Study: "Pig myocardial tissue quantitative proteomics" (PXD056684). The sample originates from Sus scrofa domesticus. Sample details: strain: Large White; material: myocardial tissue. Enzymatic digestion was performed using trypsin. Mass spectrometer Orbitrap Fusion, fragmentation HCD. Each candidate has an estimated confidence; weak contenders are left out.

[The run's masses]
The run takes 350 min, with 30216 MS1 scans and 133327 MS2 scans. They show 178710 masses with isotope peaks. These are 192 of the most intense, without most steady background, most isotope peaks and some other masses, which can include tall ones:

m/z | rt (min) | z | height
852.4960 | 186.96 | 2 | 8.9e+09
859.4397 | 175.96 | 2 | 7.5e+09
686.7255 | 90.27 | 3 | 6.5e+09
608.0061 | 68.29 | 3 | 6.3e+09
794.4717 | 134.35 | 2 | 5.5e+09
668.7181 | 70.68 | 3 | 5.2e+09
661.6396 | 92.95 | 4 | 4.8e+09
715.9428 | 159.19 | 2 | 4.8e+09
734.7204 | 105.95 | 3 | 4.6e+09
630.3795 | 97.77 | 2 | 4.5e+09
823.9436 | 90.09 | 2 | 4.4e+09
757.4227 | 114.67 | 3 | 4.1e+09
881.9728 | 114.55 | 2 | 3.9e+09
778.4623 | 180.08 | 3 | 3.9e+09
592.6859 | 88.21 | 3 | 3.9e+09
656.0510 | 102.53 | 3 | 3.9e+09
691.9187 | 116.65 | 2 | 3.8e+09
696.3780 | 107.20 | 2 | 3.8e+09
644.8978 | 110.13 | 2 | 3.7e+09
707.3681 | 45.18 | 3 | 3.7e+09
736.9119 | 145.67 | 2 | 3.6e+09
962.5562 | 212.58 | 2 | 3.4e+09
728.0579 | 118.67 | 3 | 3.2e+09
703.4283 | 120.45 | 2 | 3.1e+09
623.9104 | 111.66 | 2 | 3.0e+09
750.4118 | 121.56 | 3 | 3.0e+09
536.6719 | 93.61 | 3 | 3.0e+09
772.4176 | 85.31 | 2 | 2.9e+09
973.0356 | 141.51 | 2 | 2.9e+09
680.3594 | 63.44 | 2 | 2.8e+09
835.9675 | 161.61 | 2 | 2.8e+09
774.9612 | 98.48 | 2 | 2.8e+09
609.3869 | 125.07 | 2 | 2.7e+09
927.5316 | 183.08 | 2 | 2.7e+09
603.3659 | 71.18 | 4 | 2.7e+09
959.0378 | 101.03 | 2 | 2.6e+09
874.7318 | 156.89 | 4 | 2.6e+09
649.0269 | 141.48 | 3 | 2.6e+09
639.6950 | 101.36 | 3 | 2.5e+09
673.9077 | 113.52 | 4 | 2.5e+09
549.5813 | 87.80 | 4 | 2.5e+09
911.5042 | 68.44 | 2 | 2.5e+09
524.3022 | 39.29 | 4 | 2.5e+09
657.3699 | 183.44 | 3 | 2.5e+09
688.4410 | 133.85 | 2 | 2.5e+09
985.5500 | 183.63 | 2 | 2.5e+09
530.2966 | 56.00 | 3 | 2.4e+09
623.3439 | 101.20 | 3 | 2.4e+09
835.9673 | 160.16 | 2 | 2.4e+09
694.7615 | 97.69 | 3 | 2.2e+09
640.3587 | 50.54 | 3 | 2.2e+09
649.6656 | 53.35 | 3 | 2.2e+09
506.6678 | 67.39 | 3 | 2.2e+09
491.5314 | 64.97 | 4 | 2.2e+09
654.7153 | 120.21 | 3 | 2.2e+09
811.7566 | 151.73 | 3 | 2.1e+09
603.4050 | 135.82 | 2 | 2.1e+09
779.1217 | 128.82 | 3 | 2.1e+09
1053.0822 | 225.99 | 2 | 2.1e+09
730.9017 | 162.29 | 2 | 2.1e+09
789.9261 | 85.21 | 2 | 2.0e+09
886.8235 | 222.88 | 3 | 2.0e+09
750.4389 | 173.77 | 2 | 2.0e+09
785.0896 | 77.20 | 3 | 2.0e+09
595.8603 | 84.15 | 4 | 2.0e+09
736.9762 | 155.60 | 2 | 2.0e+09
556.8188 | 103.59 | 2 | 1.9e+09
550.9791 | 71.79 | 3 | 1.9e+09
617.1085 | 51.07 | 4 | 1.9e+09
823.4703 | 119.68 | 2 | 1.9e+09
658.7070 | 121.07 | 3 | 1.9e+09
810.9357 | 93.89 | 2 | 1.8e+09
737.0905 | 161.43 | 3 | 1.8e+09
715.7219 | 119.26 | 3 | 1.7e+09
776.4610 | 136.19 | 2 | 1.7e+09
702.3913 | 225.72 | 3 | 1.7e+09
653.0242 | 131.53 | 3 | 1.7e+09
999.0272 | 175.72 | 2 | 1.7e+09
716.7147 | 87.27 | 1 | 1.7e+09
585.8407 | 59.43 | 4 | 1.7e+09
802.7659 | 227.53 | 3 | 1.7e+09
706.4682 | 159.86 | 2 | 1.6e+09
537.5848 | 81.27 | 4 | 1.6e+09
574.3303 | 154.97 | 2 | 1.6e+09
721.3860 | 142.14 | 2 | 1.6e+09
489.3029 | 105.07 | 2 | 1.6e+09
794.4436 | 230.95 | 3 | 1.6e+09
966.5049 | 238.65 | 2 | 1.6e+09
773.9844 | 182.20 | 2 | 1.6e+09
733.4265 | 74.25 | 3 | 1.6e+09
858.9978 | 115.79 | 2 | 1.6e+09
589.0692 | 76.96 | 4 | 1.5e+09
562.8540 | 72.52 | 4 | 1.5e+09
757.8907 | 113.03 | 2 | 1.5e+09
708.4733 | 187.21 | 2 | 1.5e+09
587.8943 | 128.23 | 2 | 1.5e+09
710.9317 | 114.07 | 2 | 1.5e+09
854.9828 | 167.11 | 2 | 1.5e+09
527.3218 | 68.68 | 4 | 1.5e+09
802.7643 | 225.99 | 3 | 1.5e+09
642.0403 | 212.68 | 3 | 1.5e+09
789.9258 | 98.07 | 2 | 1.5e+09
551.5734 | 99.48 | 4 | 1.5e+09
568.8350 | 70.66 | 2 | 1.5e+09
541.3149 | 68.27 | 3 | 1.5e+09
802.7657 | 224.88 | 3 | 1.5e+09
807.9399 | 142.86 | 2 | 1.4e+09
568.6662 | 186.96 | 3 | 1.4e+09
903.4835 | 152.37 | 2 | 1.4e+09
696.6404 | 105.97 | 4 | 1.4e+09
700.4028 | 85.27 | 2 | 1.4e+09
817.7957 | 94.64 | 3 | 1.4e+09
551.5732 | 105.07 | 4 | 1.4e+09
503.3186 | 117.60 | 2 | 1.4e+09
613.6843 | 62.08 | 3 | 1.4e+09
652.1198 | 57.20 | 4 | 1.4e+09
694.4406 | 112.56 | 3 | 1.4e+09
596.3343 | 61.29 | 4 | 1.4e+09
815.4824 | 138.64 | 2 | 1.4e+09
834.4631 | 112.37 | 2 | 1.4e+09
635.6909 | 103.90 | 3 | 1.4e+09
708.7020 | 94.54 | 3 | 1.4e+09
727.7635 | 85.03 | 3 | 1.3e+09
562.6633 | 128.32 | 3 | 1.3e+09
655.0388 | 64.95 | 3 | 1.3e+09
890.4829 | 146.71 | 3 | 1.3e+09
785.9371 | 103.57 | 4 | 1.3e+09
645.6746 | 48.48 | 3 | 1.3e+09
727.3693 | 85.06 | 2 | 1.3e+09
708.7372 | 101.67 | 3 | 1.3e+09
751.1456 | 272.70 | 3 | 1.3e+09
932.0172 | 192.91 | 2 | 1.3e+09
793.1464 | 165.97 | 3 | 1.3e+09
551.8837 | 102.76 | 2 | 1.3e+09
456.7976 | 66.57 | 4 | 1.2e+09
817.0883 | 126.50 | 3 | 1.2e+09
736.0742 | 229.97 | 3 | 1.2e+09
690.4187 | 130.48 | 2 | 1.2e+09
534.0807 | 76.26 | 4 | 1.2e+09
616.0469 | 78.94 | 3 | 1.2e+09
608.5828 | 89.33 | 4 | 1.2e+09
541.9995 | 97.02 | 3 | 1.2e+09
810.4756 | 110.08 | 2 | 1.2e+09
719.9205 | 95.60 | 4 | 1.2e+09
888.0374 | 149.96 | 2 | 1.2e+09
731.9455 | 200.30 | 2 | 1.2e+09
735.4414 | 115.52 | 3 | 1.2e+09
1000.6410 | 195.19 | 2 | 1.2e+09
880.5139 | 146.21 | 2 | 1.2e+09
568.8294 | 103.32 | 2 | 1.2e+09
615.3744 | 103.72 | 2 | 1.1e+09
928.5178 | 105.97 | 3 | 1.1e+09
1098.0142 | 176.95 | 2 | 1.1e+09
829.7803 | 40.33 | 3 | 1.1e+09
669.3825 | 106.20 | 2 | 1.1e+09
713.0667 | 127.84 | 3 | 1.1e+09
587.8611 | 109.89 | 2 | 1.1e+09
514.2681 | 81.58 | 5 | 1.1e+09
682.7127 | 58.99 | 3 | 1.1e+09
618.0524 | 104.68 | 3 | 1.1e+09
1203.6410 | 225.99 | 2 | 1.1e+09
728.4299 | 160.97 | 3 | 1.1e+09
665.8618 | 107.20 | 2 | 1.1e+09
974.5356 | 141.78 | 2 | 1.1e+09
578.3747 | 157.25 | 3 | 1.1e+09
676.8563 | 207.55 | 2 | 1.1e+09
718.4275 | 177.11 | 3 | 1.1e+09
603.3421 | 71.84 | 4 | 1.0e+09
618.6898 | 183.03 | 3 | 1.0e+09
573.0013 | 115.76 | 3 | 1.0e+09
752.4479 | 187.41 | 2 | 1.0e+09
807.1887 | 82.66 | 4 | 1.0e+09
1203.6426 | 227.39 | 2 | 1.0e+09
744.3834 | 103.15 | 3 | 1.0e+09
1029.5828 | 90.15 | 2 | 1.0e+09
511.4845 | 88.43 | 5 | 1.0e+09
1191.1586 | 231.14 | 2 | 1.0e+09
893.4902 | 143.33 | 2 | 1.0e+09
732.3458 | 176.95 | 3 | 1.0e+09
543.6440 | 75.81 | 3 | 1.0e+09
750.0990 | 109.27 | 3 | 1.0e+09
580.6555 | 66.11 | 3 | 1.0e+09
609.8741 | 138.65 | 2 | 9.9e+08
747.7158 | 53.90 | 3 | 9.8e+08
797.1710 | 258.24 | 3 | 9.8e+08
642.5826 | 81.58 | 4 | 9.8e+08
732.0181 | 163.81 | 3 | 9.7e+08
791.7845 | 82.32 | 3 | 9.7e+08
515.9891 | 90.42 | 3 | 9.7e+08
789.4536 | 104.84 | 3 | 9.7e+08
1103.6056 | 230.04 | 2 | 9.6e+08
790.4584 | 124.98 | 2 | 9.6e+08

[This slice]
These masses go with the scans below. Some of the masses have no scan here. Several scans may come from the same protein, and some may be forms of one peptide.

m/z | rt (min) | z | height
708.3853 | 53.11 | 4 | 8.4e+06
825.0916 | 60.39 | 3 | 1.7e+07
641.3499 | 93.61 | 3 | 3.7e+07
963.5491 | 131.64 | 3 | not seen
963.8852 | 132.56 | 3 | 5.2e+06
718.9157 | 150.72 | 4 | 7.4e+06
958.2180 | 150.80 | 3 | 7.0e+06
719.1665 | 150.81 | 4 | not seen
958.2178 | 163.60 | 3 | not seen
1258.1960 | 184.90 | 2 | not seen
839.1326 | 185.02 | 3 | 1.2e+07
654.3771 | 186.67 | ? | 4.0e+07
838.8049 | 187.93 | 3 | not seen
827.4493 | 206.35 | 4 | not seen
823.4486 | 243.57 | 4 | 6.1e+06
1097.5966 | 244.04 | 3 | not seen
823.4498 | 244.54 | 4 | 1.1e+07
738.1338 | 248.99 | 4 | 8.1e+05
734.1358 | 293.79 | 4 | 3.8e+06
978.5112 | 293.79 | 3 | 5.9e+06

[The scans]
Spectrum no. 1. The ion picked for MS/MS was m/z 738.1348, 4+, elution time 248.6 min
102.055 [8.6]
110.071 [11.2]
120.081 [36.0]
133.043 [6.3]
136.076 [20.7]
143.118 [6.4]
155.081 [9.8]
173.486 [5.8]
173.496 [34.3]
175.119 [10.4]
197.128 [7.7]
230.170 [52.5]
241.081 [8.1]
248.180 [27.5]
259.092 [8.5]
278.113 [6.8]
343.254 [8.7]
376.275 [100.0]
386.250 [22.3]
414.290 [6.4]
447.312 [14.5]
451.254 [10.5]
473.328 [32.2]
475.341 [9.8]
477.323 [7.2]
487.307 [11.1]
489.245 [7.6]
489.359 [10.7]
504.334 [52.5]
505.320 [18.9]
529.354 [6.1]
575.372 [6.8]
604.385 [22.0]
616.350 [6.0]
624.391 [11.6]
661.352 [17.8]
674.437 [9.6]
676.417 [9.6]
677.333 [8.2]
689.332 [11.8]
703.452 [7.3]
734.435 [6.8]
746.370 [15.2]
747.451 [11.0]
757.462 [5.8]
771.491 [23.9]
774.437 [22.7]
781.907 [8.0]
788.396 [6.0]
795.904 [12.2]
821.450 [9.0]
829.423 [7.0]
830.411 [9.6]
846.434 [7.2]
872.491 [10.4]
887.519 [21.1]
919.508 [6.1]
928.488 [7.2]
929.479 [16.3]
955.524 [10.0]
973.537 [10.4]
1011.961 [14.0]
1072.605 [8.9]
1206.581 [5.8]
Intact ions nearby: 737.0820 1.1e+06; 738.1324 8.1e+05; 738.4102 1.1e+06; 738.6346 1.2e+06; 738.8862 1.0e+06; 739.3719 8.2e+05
Fragment annotation: 376.275 = y1 +K[TMT6plex], 504.334 = y2 +Q, 674.437 = y4 +GI, 771.491 = y5 +P, 386.250 = y5(2+), 414.290 = b2 +[TMT6plex]-AL, 661.352 = b4 +C[Carbamidomethyl]S, 774.437 = b5 +L, 887.519 = b6 +I, 487.307 = y2-NH3, 102.055 = immonium E, 133.043 = immonium C(cam), 230.170 = tag ion
Interpretation: [TMT6plex]-ALC[Carbamidomethyl]SLIC[Carbamidomethyl]EEM[Oxidation]NILGAEEPGIQK[TMT6plex]
Est. probability: 90%
Close rivals: n/a

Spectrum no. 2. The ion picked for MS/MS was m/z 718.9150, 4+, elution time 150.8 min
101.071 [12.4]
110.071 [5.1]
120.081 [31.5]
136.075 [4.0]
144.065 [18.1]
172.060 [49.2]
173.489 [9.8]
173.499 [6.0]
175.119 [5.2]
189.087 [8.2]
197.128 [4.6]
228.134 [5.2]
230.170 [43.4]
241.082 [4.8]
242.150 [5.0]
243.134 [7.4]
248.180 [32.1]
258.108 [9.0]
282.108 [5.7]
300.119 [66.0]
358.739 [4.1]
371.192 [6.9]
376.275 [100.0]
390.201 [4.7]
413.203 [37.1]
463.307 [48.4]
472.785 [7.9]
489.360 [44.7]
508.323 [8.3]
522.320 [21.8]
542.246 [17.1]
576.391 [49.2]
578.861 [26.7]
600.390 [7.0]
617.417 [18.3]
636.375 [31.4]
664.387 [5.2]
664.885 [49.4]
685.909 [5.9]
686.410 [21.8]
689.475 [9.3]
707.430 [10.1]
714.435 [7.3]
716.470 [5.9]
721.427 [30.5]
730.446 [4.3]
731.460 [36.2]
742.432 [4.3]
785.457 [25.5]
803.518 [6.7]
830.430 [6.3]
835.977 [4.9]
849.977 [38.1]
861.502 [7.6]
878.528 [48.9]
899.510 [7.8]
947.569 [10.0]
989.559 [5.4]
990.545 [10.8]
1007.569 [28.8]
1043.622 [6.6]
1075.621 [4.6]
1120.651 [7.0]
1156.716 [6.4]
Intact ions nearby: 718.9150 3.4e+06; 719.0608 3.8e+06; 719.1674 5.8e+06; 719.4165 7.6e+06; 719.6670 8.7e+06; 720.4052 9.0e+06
Fragment annotation: 376.275 = y1 +K[TMT6plex], 463.307 = y2 +S, 576.391 = y3 +L, 689.475 = y4 +I, 803.518 = y5 +N, 947.569 = y7 +GS, 1075.621 = y8 +Q, 716.470 = b2 +[TMT6plex]-K[TMT6plex]E, 358.739 = b2(2+), 472.785 = b4(2+) +PM, 1043.622 = b5 +V, 522.320 = b5(2+), 1156.716 = b6 +I, 578.861 = b6(2+), 636.375 = b7(2+) +N[Deamidated], 664.885 = b8(2+) +G, 721.427 = b9(2+) +I, 785.457 = b10(2+) +Q, 849.977 = b11(2+) +E, 899.510 = b12(2+) +V, 228.134 = int VQ, 242.150 = int IQ, 258.108 = int QE, 371.192 = int IQE, 101.071 = immonium Q, 230.170 = tag ion
Interpretation: [TMT6plex]-K[TMT6plex]EPMVIN[Deamidated]GIQEVQGSNILSK[TMT6plex]
Est. probability: 99%
Close rivals: n/a

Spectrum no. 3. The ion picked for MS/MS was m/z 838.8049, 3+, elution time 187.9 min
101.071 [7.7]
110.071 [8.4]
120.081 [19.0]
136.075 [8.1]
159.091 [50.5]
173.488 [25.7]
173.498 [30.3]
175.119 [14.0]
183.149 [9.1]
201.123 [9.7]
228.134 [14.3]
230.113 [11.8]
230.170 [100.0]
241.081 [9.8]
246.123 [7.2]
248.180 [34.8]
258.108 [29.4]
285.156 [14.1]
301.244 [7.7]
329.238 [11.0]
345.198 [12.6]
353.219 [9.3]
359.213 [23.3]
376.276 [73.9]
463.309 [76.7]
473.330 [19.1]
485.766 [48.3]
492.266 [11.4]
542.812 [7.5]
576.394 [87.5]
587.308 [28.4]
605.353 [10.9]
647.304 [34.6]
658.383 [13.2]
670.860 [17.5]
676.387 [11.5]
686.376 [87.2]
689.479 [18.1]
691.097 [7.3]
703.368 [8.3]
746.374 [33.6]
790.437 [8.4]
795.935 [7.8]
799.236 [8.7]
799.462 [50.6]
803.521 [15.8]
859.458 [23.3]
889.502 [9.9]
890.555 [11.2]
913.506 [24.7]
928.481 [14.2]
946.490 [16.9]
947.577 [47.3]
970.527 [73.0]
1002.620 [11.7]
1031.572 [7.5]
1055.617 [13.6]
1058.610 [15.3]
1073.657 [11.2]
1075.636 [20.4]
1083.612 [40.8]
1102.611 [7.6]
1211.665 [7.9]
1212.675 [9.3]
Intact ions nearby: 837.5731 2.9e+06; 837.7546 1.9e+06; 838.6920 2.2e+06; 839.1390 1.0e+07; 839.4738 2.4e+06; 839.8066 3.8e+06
Against scan 2, the neutral mass is about 358.24 Da lighter. Recurring here: scan 2's y1, y2, y3, y4, y5, y7 and y8.
Fragment annotation: 376.276 = y1 +K[TMT6plex], 463.309 = y2 +S, 576.394 = y3 +L, 689.479 = y4 +I, 803.521 = y5 +N, 890.555 = y6 +S, 947.577 = y7 +G, 1075.636 = y8 +Q, 359.213 = b1 +[TMT6plex]-E, 587.308 = b3 +PM, 686.376 = b4 +V, 799.462 = b5 +I, 913.506 = b6 +N, 970.527 = b7 +G, 1083.612 = b8 +I, 1211.665 = b9 +Q, 1058.610 = y8-NH3, 658.383 = a4, 1055.617 = a8, 201.123 = int LS, 228.134 = int IN, 230.113 = int QE-CO, 258.108 = int QE, 285.156 = int ING, 101.071 = immonium Q, 230.170 = tag ion, 1212.675 = b9+i
Interpretation: [TMT6plex]-EPMVINGIQEVQGSNILSK[TMT6plex]
Est. probability: 99%
Close rivals: n/a

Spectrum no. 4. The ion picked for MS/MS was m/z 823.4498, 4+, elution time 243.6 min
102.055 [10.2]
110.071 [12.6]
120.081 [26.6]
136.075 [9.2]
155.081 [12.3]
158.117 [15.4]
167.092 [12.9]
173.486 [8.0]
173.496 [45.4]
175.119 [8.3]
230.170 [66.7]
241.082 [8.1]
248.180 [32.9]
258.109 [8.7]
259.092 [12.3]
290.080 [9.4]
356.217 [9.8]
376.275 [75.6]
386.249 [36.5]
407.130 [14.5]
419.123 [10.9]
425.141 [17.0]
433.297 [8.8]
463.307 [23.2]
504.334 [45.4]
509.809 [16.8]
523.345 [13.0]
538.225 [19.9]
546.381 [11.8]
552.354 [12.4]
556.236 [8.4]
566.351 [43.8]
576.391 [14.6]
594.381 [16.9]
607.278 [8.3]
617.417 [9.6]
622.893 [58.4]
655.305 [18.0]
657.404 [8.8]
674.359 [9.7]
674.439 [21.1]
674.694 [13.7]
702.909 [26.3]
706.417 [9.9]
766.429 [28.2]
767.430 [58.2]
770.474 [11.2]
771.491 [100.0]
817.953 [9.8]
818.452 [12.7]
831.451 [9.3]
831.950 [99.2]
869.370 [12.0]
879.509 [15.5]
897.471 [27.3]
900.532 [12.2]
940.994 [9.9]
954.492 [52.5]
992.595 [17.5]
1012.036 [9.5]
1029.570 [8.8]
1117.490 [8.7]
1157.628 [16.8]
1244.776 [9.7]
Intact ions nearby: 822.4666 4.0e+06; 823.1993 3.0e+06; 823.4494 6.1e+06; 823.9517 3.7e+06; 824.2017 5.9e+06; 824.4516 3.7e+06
Compared with scan 1, the neutral mass is about 341.26 Da heavier. Shared peaks include that scan's y1, y2, y4, y5 and y5(2+).
Fragment annotation: 376.275 = y1 +K[TMT6plex], 504.334 = y2 +Q, 617.417 = y3 +I, 674.439 = y4 +G, 771.491 = y5 +P, 386.249 = y5(2+), 900.532 = y6 +E, 1029.570 = y7 +E, 1157.628 = y9 +GA, 509.809 = b5(2+), 566.351 = b6(2+) +L, 1244.776 = b7 +I, 622.893 = b7(2+), 702.909 = b8(2+) +C[Carbamidomethyl], 767.430 = b9(2+) +E, 831.950 = b10(2+) +E, 897.471 = b11(2+) +M, 954.492 = b12(2+) +N, 155.081 = int PG, 241.082 = int EE-H2O, 258.109 = int GAE, 259.092 = int EE, 290.080 = int C[Carbamidomethyl]E, 419.123 = int C[Carbamidomethyl]EE, 102.055 = immonium E, 230.170 = tag ion
Interpretation: [TMT6plex]-K[TMT6plex]ALC[Carbamidomethyl]SLIC[Carbamidomethyl]EEMNILGAEEPGIQK[TMT6plex]
Est. probability: 99%
Close rivals: n/a

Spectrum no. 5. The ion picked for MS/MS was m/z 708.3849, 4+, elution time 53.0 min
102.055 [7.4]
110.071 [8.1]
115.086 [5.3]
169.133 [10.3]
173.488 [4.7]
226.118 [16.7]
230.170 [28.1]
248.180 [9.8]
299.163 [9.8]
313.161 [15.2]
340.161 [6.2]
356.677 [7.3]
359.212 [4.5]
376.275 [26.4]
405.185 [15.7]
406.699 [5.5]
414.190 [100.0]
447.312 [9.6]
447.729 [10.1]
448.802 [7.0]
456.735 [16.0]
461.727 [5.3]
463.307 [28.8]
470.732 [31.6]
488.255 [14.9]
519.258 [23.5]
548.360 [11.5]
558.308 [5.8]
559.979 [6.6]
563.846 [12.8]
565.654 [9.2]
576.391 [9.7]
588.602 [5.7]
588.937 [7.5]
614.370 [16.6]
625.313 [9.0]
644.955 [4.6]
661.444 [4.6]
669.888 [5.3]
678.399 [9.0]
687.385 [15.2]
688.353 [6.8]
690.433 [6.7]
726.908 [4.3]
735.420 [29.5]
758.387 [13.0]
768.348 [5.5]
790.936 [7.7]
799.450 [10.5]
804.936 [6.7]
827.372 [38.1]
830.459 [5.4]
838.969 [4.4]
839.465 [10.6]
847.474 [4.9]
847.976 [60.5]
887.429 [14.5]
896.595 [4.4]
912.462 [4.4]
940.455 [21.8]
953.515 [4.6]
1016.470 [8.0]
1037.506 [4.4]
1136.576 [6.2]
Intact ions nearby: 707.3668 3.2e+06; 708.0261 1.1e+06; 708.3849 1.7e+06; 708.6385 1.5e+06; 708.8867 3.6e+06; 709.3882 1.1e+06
Fragment annotation: 376.275 = y1 +K[TMT6plex], 896.595 = y3 +YK[TMT6plex], 448.802 = y3(2+), 563.846 = y5(2+) +TE, 614.370 = y6(2+) +T, 678.399 = y7(2+) +Q, 735.420 = y8(2+) +N, 799.450 = y9(2+) +Q, 847.976 = y10(2+) +P, 565.654 = y10(3+), 359.212 = b1 +[TMT6plex]-E, 488.255 = b2 +E, 625.313 = b3 +H, 313.161 = b3(2+), 356.677 = b4(2+) +S, 827.372 = b5 +D, 414.190 = b5(2+), 940.455 = b6 +L, 470.732 = b6(2+), 1037.506 = b7 +P, 519.258 = b7(2+), 1136.576 = b8 +V, 669.888 = y7-NH3(2+), 726.908 = y8-NH3(2+), 790.936 = y9-NH3(2+), 838.969 = y10-H2O(2+), 839.465 = y10-NH3(2+), 405.185 = b5-H2O(2+), 461.727 = b6-H2O(2+), 912.462 = a6, 226.118 = int PQ, 340.161 = int PQN, 102.055 = immonium E, 110.071 = immonium H, 230.170 = tag ion
Interpretation: [TMT6plex]-EEHSDLPVPQNQTTEYK[TMT6plex]K[TMT6plex]
Est. probability: 99%
Close rivals: n/a
Probable co-eluting peptide: [TMT6plex]-QAEEAEEQANTNLSK[TMT6plex] (3+), giving 463.307 = y2, 558.308 = b3, 576.391 = y3, 690.433 = y4, 758.387 = b5, 887.429 = b6, 1016.470 = b7

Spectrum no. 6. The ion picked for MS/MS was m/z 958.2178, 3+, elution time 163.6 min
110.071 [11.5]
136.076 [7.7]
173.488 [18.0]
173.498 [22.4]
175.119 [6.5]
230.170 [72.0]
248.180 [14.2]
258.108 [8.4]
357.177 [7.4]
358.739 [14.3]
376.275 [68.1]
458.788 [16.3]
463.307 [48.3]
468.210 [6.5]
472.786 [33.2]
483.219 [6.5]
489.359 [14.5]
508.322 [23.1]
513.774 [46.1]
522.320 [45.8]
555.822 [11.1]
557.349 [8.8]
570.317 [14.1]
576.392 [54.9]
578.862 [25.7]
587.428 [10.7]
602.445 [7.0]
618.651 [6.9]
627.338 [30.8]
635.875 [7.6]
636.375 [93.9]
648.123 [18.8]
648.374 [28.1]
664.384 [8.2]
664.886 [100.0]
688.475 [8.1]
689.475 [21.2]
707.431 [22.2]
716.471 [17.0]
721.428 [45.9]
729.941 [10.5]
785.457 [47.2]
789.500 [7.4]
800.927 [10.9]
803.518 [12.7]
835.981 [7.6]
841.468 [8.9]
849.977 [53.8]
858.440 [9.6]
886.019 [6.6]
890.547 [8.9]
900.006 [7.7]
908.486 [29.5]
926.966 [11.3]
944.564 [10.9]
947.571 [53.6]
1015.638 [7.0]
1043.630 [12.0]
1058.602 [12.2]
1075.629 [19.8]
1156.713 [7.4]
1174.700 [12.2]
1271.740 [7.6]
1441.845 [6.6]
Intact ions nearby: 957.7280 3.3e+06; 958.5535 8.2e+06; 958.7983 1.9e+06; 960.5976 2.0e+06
Same neutral mass as scan 2, in a different charge state, but 13 min later. Shared peaks include scan 2's b11(2+), y1, y2, y3, y4, y5, y7 and y8.
Fragment annotation: 376.275 = y1 +K[TMT6plex], 463.307 = y2 +S, 576.392 = y3 +L, 689.475 = y4 +I, 803.518 = y5 +N, 890.547 = y6 +S, 947.571 = y7 +G, 1075.629 = y8 +Q, 1174.700 = y9 +V, 587.428 = b1 +[TMT6plex]-K[TMT6plex], 716.471 = b2 +E, 358.739 = b2(2+), 944.564 = b4 +PM, 472.786 = b4(2+), 1043.630 = b5 +V, 522.320 = b5(2+), 1156.713 = b6 +I, 578.862 = b6(2+), 1271.740 = b7 +N[Deamidated], 636.375 = b7(2+), 664.886 = b8(2+) +G, 1441.845 = b9 +I, 721.428 = b9(2+), 785.457 = b10(2+) +Q, 849.977 = b11(2+) +E, 1058.602 = y8-NH3, 841.468 = b11-NH3(2+), 688.475 = a2, 1015.638 = a5, 258.108 = int QE, 357.177 = int QEV, 230.170 = tag ion
Interpretation: [TMT6plex]-K[TMT6plex]EPMVIN[Deamidated]GIQEVQGSNILSK[TMT6plex]
Est. probability: 99%
Close rivals: n/a

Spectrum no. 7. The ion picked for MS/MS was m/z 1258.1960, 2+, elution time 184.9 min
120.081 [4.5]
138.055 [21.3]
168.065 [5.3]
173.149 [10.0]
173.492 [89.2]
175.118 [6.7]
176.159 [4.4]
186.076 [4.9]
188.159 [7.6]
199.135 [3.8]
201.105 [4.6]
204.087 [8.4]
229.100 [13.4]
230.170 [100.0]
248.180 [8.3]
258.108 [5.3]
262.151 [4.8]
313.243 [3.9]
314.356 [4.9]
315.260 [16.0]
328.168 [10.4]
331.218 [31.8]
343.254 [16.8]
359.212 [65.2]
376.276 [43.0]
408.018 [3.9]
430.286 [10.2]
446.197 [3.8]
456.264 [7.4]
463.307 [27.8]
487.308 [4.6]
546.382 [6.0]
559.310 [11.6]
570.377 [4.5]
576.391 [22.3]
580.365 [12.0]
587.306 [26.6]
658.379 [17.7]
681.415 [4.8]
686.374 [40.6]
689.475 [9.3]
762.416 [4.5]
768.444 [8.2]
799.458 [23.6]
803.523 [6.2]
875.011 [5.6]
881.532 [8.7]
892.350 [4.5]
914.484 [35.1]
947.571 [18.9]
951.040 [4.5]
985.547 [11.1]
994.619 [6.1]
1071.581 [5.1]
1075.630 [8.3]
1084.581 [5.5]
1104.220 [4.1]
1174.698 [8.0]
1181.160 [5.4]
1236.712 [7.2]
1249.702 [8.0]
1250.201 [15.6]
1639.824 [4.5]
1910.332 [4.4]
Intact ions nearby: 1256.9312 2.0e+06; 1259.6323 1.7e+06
Against scan 3, this peptide measures about 0.98 Da heavier. The peaks in common include that scan's b5, y1, y2, y3, y4, y5, y7 and y8. Moved by the same mass: that scan's b6 to 914.484, b8 to 1084.581.
Fragment annotation: 376.276 = y1 +K[TMT6plex], 463.307 = y2 +S, 576.391 = y3 +L, 689.475 = y4 +I, 803.523 = y5 +N, 947.571 = y7 +GS, 1075.630 = y8 +Q, 1174.698 = y9 +V, 359.212 = b1 +[TMT6plex]-E, 456.264 = b2 +P, 587.306 = b3 +M, 686.374 = b4 +V, 799.458 = b5 +I, 914.484 = b6 +N[Deamidated], 1084.581 = b8 +GI, 331.218 = a1, 559.310 = a3, 658.379 = a4, 201.105 = int PM-CO, 229.100 = int PM, 258.108 = int QE, 328.168 = int PMV, 230.170 = tag ion
Interpretation: [TMT6plex]-EPMVIN[Deamidated]GIQEVQGSNILSK[TMT6plex]
Est. probability: 90%
Close rivals: n/a

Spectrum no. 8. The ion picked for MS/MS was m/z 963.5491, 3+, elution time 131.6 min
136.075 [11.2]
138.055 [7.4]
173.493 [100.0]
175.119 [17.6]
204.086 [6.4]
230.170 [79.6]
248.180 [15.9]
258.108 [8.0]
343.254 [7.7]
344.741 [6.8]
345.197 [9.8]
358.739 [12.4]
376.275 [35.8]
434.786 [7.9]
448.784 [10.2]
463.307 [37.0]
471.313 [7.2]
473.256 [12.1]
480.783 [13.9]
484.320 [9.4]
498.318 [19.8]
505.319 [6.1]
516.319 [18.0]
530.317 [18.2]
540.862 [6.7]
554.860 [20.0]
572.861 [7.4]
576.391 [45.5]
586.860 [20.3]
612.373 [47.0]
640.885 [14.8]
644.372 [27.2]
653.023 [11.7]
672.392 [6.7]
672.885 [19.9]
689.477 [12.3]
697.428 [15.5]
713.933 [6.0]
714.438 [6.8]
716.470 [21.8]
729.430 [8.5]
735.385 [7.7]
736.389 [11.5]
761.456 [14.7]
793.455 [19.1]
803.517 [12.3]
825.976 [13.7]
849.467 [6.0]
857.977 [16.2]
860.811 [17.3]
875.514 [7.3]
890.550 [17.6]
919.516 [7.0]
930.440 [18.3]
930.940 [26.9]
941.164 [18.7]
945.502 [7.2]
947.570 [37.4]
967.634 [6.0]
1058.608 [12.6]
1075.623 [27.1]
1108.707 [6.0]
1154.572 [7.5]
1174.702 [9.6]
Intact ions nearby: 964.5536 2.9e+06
Against scan 6, this peptide measures about 15.99 Da heavier. Recurring here: that scan's y2, y3, y4, y5, y6, y7, y8 and y9. Moved by the same mass, divided by the ion's charge: that scan's b4(2+) to 480.783, b5(2+) to 530.317, b6(2+) to 586.860, b7(2+) to 644.372, b8(2+) to 672.885.
Fragment annotation: 376.275 = y1 +K[TMT6plex], 463.307 = y2 +S, 576.391 = y3 +L, 689.477 = y4 +I, 803.517 = y5 +N, 890.550 = y6 +S, 947.570 = y7 +G, 1075.623 = y8 +Q, 1174.702 = y9 +V, 716.470 = b2 +[TMT6plex]-K[TMT6plex]E, 358.739 = b2(2+), 480.783 = b4(2+) +PM[Oxidation], 530.317 = b5(2+) +V, 586.860 = b6(2+) +I, 644.372 = b7(2+) +N[Deamidated], 672.885 = b8(2+) +G, 729.430 = b9(2+) +I, 793.455 = b10(2+) +Q, 857.977 = b11(2+) +E, 1058.608 = y8-NH3, 1108.707 = b6-CH4SO, 849.467 = b11-NH3(2+), 230.170 = tag ion
Interpretation: [TMT6plex]-K[TMT6plex]EPM[Oxidation]VIN[Deamidated]GIQEVQGSNILSK[TMT6plex]
Est. probability: 85%
Close rivals: [TMT6plex]-K[TMT6plex]EP[Oxidation]MVIN[Deamidated]GIQEVQGSNILSK[TMT6plex] - 10%

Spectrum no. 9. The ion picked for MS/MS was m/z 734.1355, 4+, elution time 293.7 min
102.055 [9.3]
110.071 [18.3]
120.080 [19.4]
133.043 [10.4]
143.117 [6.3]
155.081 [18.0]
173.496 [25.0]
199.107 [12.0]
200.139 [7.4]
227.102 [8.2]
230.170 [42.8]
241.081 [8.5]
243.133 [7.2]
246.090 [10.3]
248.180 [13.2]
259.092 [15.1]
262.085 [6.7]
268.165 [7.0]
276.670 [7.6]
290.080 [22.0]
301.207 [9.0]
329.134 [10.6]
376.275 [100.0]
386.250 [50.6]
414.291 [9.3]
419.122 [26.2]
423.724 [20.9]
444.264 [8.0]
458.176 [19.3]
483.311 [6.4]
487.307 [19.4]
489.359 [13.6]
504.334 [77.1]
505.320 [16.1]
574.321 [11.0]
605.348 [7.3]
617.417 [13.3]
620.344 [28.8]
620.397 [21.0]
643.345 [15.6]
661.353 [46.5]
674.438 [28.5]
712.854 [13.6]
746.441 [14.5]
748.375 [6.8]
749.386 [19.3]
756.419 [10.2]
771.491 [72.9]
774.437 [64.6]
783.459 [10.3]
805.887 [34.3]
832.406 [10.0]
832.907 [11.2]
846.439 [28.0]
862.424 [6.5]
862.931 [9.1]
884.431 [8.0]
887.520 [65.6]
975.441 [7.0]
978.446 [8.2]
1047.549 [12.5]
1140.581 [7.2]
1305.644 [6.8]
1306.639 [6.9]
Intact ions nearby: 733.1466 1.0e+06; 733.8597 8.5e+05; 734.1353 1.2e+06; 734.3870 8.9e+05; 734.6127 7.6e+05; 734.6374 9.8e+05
Against scan 1, this peptide measures about 16.00 Da lighter. Shared peaks include that scan's b4, b5, b6, y1, y2, y4, y5 and y5(2+).
Fragment annotation: 376.275 = y1 +K[TMT6plex], 504.334 = y2 +Q, 617.417 = y3 +I, 674.438 = y4 +G, 771.491 = y5 +P, 386.250 = y5(2+), 301.207 = b1 +[TMT6plex]-A, 414.291 = b2 +L, 574.321 = b3 +C[Carbamidomethyl], 661.353 = b4 +S, 774.437 = b5 +L, 887.520 = b6 +I, 1047.549 = b7 +C[Carbamidomethyl], 1305.644 = b9 +EE, 487.307 = y2-NH3, 643.345 = b4-H2O, 756.419 = b5-H2O, 746.441 = a5, 155.081 = int PG, 199.107 = int EP-CO, 227.102 = int EP, 241.081 = int EE-H2O, 246.090 = int MN, 259.092 = int EE, 262.085 = int C[Carbamidomethyl]E-CO, 268.165 = int PGI, 290.080 = int C[Carbamidomethyl]E, 419.122 = int C[Carbamidomethyl]EE, 102.055 = immonium E, 133.043 = immonium C(cam), 230.170 = tag ion, 1306.639 = b9+i
Interpretation: [TMT6plex]-ALC[Carbamidomethyl]SLIC[Carbamidomethyl]EEMNILGAEEPGIQK[TMT6plex]
Est. probability: 99%
Close rivals: n/a

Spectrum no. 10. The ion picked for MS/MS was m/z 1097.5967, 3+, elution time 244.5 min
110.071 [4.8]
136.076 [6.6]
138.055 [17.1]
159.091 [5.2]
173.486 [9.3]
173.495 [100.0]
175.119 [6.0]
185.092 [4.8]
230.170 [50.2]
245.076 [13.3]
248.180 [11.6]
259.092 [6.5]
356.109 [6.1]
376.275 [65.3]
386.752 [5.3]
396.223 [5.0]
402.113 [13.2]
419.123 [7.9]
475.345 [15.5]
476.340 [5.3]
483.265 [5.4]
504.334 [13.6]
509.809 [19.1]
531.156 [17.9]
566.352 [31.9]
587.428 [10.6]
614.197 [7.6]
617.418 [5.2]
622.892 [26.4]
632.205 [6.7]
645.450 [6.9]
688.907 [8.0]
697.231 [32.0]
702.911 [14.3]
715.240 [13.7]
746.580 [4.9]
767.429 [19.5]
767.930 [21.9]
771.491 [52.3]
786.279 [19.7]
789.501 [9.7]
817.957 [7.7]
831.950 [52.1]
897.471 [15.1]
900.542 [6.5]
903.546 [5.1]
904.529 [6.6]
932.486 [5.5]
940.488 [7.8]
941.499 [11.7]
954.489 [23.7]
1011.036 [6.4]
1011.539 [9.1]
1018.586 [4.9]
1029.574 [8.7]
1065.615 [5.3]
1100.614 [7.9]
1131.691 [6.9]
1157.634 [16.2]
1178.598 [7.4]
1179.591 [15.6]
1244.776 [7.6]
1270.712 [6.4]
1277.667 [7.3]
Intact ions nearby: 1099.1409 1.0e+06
Same neutral mass as scan 4, in a different charge state. The peaks in common include scan 4's b12(2+), y1, y2, y3, y5, y6, y7 and y9.
Fragment annotation: 376.275 = y1 +K[TMT6plex], 504.334 = y2 +Q, 617.418 = y3 +I, 771.491 = y5 +PG, 900.542 = y6 +E, 1029.574 = y7 +E, 1100.614 = y8 +A, 1157.634 = y9 +G, 1270.712 = y10 +L, 587.428 = b1 +[TMT6plex]-K[TMT6plex], 509.809 = b5(2+), 1131.691 = b6 +L, 566.352 = b6(2+), 1244.776 = b7 +I, 622.892 = b7(2+), 702.911 = b8(2+) +C[Carbamidomethyl], 767.429 = b9(2+) +E, 831.950 = b10(2+) +E, 897.471 = b11(2+) +M, 954.489 = b12(2+) +N, 1011.036 = b13(2+) +I, 259.092 = int EE, 396.223 = int PGIQ, 419.123 = int C[Carbamidomethyl]EE, 230.170 = tag ion, 767.930 = b9(2+)+i, 1011.539 = b13(2+)+i
Interpretation: [TMT6plex]-K[TMT6plex]ALC[Carbamidomethyl]SLIC[Carbamidomethyl]EEMNILGAEEPGIQK[TMT6plex]
Est. probability: 99%
Close rivals: n/a

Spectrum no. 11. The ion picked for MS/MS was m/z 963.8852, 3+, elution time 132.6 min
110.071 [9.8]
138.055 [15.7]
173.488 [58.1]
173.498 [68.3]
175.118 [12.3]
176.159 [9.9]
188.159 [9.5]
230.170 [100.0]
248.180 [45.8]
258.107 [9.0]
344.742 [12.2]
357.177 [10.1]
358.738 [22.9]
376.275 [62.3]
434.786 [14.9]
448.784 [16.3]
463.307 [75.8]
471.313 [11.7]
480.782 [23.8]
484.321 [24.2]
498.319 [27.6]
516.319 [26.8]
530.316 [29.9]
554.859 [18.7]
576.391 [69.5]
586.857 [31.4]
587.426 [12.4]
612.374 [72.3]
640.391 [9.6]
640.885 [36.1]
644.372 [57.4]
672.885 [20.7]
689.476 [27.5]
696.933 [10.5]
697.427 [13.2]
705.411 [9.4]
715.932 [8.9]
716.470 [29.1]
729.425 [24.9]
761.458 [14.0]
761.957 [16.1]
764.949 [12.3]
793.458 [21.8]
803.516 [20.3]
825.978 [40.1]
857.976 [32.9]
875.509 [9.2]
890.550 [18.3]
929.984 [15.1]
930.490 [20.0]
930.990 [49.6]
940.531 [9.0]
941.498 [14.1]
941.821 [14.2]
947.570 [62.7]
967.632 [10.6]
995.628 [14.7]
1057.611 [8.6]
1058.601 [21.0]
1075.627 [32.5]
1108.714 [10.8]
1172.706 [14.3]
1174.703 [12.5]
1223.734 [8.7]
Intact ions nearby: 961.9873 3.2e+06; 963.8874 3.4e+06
Fragment annotation: 376.275 = y1 +K[TMT6plex], 463.307 = y2 +S, 576.391 = y3 +L, 689.476 = y4 +I, 803.516 = y5 +N, 890.550 = y6 +S, 947.570 = y7 +G, 1075.627 = y8 +Q, 1174.703 = y9 +V, 587.426 = b1 +[TMT6plex]-K[TMT6plex], 716.470 = b2 +E, 358.738 = b2(2+), 480.782 = b4(2+) +PM[Oxidation], 530.316 = b5(2+) +V, 1172.706 = b6 +I, 586.857 = b6(2+), 644.372 = b7(2+) +N[Deamidated], 672.885 = b8(2+) +G, 729.425 = b9(2+) +I, 793.458 = b10(2+) +Q, 857.976 = b11(2+) +E, 1057.611 = y8-H2O, 1058.601 = y8-NH3, 995.628 = b5-CH4SO, 1108.714 = b6-CH4SO, 1223.734 = b7-CH4SO, 258.107 = int QE, 357.177 = int QEV, 230.170 = tag ion
Interpretation: [TMT6plex]-K[TMT6plex]EPM[Oxidation]VIN[Deamidated]GIQEVQGSNILSK[TMT6plex] via the M+1 peak
Est. probability: 90%
Close rivals: n/a

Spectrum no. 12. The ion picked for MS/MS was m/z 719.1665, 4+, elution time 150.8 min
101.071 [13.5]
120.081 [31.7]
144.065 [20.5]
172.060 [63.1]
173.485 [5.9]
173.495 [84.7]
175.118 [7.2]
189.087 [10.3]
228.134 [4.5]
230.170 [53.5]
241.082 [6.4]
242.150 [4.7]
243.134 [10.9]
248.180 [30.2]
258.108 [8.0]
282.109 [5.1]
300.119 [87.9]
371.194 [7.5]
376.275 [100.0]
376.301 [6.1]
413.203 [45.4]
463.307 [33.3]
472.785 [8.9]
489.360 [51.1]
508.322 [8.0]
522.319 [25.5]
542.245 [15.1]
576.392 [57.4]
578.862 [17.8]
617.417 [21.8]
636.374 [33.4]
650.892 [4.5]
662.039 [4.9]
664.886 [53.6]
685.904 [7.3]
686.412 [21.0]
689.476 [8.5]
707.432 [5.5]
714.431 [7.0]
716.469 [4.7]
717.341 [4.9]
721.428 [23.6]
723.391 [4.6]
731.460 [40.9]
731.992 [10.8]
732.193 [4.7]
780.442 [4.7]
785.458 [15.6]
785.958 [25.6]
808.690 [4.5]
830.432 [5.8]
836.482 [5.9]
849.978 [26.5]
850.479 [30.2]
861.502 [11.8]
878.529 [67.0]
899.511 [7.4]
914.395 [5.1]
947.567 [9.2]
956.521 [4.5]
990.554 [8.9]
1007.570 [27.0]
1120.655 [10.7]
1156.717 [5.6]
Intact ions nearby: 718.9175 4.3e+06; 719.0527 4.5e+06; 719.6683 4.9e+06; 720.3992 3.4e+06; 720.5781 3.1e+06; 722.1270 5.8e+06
Fragment annotation: 376.275 = y1 +K[TMT6plex], 463.307 = y2 +S, 576.392 = y3 +L, 689.476 = y4 +I, 947.567 = y7 +GSN, 716.469 = b2 +[TMT6plex]-K[TMT6plex]E, 472.785 = b4(2+) +PM, 522.319 = b5(2+) +V, 1156.717 = b6 +I, 578.862 = b6(2+), 636.374 = b7(2+) +N[Deamidated], 664.886 = b8(2+) +G, 721.428 = b9(2+) +I, 785.458 = b10(2+) +Q, 849.978 = b11(2+) +E, 899.511 = b12(2+) +V, 371.194 = int IQE, 101.071 = immonium Q, 230.170 = tag ion, 785.958 = b10(2+)+i, 850.479 = b11(2+)+i
Interpretation: [TMT6plex]-K[TMT6plex]EPMVIN[Deamidated]GIQEVQGSNILSK[TMT6plex] via the M+1 peak
Est. probability: 90%
Close rivals: n/a

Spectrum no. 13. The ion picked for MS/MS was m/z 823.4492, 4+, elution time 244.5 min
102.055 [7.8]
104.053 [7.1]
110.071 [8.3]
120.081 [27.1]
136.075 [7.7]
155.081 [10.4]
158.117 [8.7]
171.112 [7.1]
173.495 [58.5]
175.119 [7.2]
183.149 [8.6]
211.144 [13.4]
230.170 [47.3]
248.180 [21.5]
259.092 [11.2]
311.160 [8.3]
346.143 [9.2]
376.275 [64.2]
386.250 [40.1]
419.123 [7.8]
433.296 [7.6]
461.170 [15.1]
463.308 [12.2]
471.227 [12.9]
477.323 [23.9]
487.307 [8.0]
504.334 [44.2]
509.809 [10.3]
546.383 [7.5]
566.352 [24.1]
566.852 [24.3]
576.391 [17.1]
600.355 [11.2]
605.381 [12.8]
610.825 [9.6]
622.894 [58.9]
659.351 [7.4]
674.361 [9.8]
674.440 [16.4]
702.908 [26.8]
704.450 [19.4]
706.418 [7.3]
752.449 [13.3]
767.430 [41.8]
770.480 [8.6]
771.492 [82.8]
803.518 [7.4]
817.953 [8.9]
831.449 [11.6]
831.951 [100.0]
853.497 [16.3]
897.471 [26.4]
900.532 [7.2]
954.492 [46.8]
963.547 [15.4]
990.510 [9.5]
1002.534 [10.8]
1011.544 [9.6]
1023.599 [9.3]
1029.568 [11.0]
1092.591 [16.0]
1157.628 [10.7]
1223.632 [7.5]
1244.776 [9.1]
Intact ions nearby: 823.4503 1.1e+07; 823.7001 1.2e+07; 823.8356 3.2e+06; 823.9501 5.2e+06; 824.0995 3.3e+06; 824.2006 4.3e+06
Same neutral mass as scan 10, at another charge and at about the same time. Recurring here: that scan's b11(2+), b12(2+), y1, y2, y5, y6, y7 and y9.
Fragment annotation: 376.275 = y1 +K[TMT6plex], 504.334 = y2 +Q, 674.440 = y4 +GI, 771.492 = y5 +P, 386.250 = y5(2+), 900.532 = y6 +E, 1029.568 = y7 +E, 1157.628 = y9 +GA, 509.809 = b5(2+), 566.352 = b6(2+) +L, 1244.776 = b7 +I, 622.894 = b7(2+), 702.908 = b8(2+) +C[Carbamidomethyl], 767.430 = b9(2+) +E, 831.951 = b10(2+) +E, 897.471 = b11(2+) +M, 954.492 = b12(2+) +N, 487.307 = y2-NH3, 155.081 = int PG, 171.112 = int LG, 259.092 = int EE, 419.123 = int C[Carbamidomethyl]EE, 102.055 = immonium E, 104.053 = immonium M, 230.170 = tag ion, 566.852 = b6(2+)+i
Interpretation: [TMT6plex]-K[TMT6plex]ALC[Carbamidomethyl]SLIC[Carbamidomethyl]EEMNILGAEEPGIQK[TMT6plex]
Est. probability: 99%
Close rivals: n/a

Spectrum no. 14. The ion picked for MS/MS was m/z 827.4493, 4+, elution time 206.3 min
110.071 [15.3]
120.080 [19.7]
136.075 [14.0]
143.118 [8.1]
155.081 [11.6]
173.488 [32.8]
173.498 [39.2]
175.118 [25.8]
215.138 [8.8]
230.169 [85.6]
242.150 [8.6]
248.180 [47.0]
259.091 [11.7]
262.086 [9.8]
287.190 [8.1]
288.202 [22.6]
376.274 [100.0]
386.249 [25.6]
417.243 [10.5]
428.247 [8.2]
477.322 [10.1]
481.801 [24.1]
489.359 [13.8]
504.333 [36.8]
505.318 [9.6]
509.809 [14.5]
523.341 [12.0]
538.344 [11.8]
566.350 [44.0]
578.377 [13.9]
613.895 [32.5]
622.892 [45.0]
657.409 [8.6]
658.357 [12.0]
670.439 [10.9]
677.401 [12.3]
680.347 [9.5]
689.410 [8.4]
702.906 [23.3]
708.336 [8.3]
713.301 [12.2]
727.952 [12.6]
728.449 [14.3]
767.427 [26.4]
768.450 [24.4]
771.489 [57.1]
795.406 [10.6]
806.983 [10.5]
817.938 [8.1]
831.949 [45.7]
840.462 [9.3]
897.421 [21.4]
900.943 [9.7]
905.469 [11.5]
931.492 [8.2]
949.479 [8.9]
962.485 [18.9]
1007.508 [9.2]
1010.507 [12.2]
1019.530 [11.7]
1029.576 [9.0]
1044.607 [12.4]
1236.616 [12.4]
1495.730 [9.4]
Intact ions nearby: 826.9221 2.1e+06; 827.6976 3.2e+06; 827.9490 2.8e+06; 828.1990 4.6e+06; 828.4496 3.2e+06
Against scan 4, this peptide measures about 16.00 Da heavier. Shared peaks include that scan's b8(2+), b9(2+), b10(2+), y1, y2, y5, y5(2+) and y7. Moved by the same mass, divided by the ion's charge: that scan's b11(2+) to 905.469, b12(2+) to 962.485.
Fragment annotation: 376.274 = y1 +K[TMT6plex], 504.333 = y2 +Q, 771.489 = y5 +PGI, 386.249 = y5(2+), 1029.576 = y7 +EE, 509.809 = b5(2+), 566.350 = b6(2+) +L, 622.892 = b7(2+) +I, 702.906 = b8(2+) +C[Carbamidomethyl], 767.427 = b9(2+) +E, 831.949 = b10(2+) +E, 905.469 = b11(2+) +M[Oxidation], 962.485 = b12(2+) +N, 657.409 = y4-NH3, 1010.507 = b13-NH3(2+), 155.081 = int PG, 242.150 = int IQ, 259.091 = int EE, 262.086 = int M[Oxidation]N, 230.169 = tag ion
Interpretation: [TMT6plex]-K[TMT6plex]ALC[Carbamidomethyl]SLIC[Carbamidomethyl]EEM[Oxidation]NILGAEEPGIQK[TMT6plex]
Est. probability: 99%
Close rivals: n/a

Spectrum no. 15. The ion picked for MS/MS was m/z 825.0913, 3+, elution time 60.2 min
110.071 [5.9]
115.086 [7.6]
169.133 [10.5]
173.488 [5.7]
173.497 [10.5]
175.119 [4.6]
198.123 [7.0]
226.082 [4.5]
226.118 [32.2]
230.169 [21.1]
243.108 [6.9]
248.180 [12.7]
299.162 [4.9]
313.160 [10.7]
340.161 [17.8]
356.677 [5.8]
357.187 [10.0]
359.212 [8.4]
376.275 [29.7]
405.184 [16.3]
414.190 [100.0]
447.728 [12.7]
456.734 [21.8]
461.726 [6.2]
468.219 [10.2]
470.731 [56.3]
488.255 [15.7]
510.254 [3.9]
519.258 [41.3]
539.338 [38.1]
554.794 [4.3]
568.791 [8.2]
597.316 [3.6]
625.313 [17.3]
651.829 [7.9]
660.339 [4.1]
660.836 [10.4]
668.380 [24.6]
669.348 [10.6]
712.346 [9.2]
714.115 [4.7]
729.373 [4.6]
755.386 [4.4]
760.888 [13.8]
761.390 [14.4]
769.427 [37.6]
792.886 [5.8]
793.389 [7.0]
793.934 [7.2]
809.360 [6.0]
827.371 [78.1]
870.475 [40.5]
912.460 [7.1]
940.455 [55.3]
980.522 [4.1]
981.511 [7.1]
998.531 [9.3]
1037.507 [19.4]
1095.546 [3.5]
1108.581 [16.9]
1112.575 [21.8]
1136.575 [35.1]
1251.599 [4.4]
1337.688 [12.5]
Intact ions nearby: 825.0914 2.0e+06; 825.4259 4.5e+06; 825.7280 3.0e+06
Against scan 5, this peptide measures about 357.26 Da lighter. The peaks in common include that scan's b5, b5(2+), b6, b6(2+), b7, b7(2+), b8 and y1. Moved by the same mass, divided by the ion's charge: that scan's y3 to 539.338 (y2 here), y10(2+) to 669.348 (y9(2+) here).
Fragment annotation: 376.275 = y1 +K[TMT6plex], 539.338 = y2 +Y, 668.380 = y3 +E, 769.427 = y4 +T, 870.475 = y5 +T, 998.531 = y6 +Q, 1112.575 = y7 +N, 1337.688 = y9 +PQ, 669.348 = y9(2+), 359.212 = b1 +[TMT6plex]-E, 488.255 = b2 +E, 625.313 = b3 +H, 313.160 = b3(2+), 712.346 = b4 +S, 356.677 = b4(2+), 827.371 = b5 +D, 414.190 = b5(2+), 940.455 = b6 +L, 470.731 = b6(2+), 1037.507 = b7 +P, 519.258 = b7(2+), 1136.575 = b8 +V, 568.791 = b8(2+), 980.522 = y6-H2O, 981.511 = y6-NH3, 1095.546 = y7-NH3, 660.339 = y9-H2O(2+), 660.836 = y9-NH3(2+), 809.360 = b5-H2O, 405.184 = b5-H2O(2+), 461.726 = b6-H2O(2+), 510.254 = b7-H2O(2+), 793.389 = b12-H2O(2+), 597.316 = a3, 912.460 = a6, 1108.581 = a8, 198.123 = int PQ-CO, 226.118 = int PQ, 243.108 = int QN, 340.161 = int PQN, 468.219 = int PQNQ, 110.071 = immonium H, 230.169 = tag ion
Interpretation: [TMT6plex]-EEHSDLPVPQNQTTEYK[TMT6plex]
Est. probability: 99%
Close rivals: n/a

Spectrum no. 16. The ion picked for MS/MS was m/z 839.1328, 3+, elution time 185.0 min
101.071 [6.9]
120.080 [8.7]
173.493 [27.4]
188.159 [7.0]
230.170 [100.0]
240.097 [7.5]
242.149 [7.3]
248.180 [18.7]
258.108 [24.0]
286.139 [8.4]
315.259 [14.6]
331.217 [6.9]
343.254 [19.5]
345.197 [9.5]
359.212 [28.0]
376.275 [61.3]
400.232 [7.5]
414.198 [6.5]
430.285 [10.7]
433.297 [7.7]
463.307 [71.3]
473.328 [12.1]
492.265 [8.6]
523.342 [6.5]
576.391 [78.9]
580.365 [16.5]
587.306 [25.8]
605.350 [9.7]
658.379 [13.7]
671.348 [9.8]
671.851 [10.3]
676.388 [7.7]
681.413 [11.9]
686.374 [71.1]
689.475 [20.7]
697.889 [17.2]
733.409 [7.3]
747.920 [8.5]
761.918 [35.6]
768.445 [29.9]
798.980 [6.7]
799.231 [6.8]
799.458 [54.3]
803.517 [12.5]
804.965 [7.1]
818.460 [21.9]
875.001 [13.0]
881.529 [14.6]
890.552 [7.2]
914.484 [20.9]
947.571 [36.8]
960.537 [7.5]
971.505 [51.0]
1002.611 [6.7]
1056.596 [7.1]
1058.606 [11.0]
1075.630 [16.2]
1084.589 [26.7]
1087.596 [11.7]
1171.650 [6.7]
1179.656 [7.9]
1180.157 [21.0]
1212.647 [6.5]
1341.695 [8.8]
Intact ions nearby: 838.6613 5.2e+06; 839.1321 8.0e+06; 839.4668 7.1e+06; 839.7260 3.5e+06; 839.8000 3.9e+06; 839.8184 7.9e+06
The same neutral mass as scan 7, in a different charge state and at about the same time. The peaks in common include that scan's b8, y1, y2, y3, y4, y5, y7 and y8.
Fragment annotation: 376.275 = y1 +K[TMT6plex], 463.307 = y2 +S, 576.391 = y3 +L, 689.475 = y4 +I, 803.517 = y5 +N, 890.552 = y6 +S, 947.571 = y7 +G, 1075.630 = y8 +Q, 359.212 = b1 +[TMT6plex]-E, 587.306 = b3 +PM, 686.374 = b4 +V, 799.458 = b5 +I, 914.484 = b6 +N[Deamidated], 971.505 = b7 +G, 1084.589 = b8 +I, 1212.647 = b9 +Q, 1341.695 = b10 +E, 1058.606 = y8-NH3, 331.217 = a1, 658.379 = a4, 1056.596 = a8, 240.097 = int QE-H2O, 242.149 = int IQ, 258.108 = int QE, 286.139 = int IN[Deamidated]G, 414.198 = int N[Deamidated]GIQ, 101.071 = immonium Q, 230.170 = tag ion
Interpretation: [TMT6plex]-EPMVIN[Deamidated]GIQEVQGSNILSK[TMT6plex]
Est. probability: 99%
Close rivals: n/a

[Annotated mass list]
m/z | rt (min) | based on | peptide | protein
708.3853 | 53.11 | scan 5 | [TMT6plex]-EEHSDLPVPQNQTTEYK[TMT6plex]K[TMT6plex] | Titin (A0A8D1CN76)
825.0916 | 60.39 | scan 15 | [TMT6plex]-EEHSDLPVPQNQTTEYK[TMT6plex] | Titin (A0A8D1CN76)
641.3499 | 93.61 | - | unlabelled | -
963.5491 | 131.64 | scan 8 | [TMT6plex]-K[TMT6plex]EPM[Oxidation]VIN[Deamidated]GIQEVQGSNILSK[TMT6plex] (site uncertain) | Titin (A0A8D1CN76)
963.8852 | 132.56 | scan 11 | [TMT6plex]-K[TMT6plex]EPM[Oxidation]VIN[Deamidated]GIQEVQGSNILSK[TMT6plex] via the M+1 peak | Titin (A0A8D1CN76)
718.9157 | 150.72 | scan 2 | [TMT6plex]-K[TMT6plex]EPMVIN[Deamidated]GIQEVQGSNILSK[TMT6plex] | Titin (A0A8D1CN76)
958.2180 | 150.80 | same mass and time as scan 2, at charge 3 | [TMT6plex]-K[TMT6plex]EPMVIN[Deamidated]GIQEVQGSNILSK[TMT6plex] | Titin (A0A8D1CN76)
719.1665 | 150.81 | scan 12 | [TMT6plex]-K[TMT6plex]EPMVIN[Deamidated]GIQEVQGSNILSK[TMT6plex] via the M+1 peak | Titin (A0A8D1CN76)
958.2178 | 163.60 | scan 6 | [TMT6plex]-K[TMT6plex]EPMVIN[Deamidated]GIQEVQGSNILSK[TMT6plex] | Titin (A0A8D1CN76)
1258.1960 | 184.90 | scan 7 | [TMT6plex]-EPMVIN[Deamidated]GIQEVQGSNILSK[TMT6plex] | Titin (A0A8D1CN76)
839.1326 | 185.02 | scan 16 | [TMT6plex]-EPMVIN[Deamidated]GIQEVQGSNILSK[TMT6plex] | Titin (A0A8D1CN76)
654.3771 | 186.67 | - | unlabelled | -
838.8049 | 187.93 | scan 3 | [TMT6plex]-EPMVINGIQEVQGSNILSK[TMT6plex] | Titin (A0A8D1CN76)
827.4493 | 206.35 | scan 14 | [TMT6plex]-K[TMT6plex]ALC[Carbamidomethyl]SLIC[Carbamidomethyl]EEM[Oxidation]NILGAEEPGIQK[TMT6plex] | Titin (A0A8D1CN76)
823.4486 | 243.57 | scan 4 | [TMT6plex]-K[TMT6plex]ALC[Carbamidomethyl]SLIC[Carbamidomethyl]EEMNILGAEEPGIQK[TMT6plex] | Titin (A0A8D1CN76)
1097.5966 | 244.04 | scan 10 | [TMT6plex]-K[TMT6plex]ALC[Carbamidomethyl]SLIC[Carbamidomethyl]EEMNILGAEEPGIQK[TMT6plex] | Titin (A0A8D1CN76)
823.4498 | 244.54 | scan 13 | [TMT6plex]-K[TMT6plex]ALC[Carbamidomethyl]SLIC[Carbamidomethyl]EEMNILGAEEPGIQK[TMT6plex] | Titin (A0A8D1CN76)
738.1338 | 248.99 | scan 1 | [TMT6plex]-ALC[Carbamidomethyl]SLIC[Carbamidomethyl]EEM[Oxidation]NILGAEEPGIQK[TMT6plex] | Titin (A0A8D1CN76)
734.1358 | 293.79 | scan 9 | [TMT6plex]-ALC[Carbamidomethyl]SLIC[Carbamidomethyl]EEMNILGAEEPGIQK[TMT6plex] | Titin (A0A8D1CN76)
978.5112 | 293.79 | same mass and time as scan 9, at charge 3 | [TMT6plex]-ALC[Carbamidomethyl]SLIC[Carbamidomethyl]EEMNILGAEEPGIQK[TMT6plex] | Titin (A0A8D1CN76)

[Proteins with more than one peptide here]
- Scans 1, 2, 3, 4, 5, 6, 7, 8, 9, 10, 11, 12, 13, 14, 15 and 16: 6 peptides of Titin (A0A8D1CN76). These scans cover residues 4082-4118 and 4213-4235 of its 27023 residues.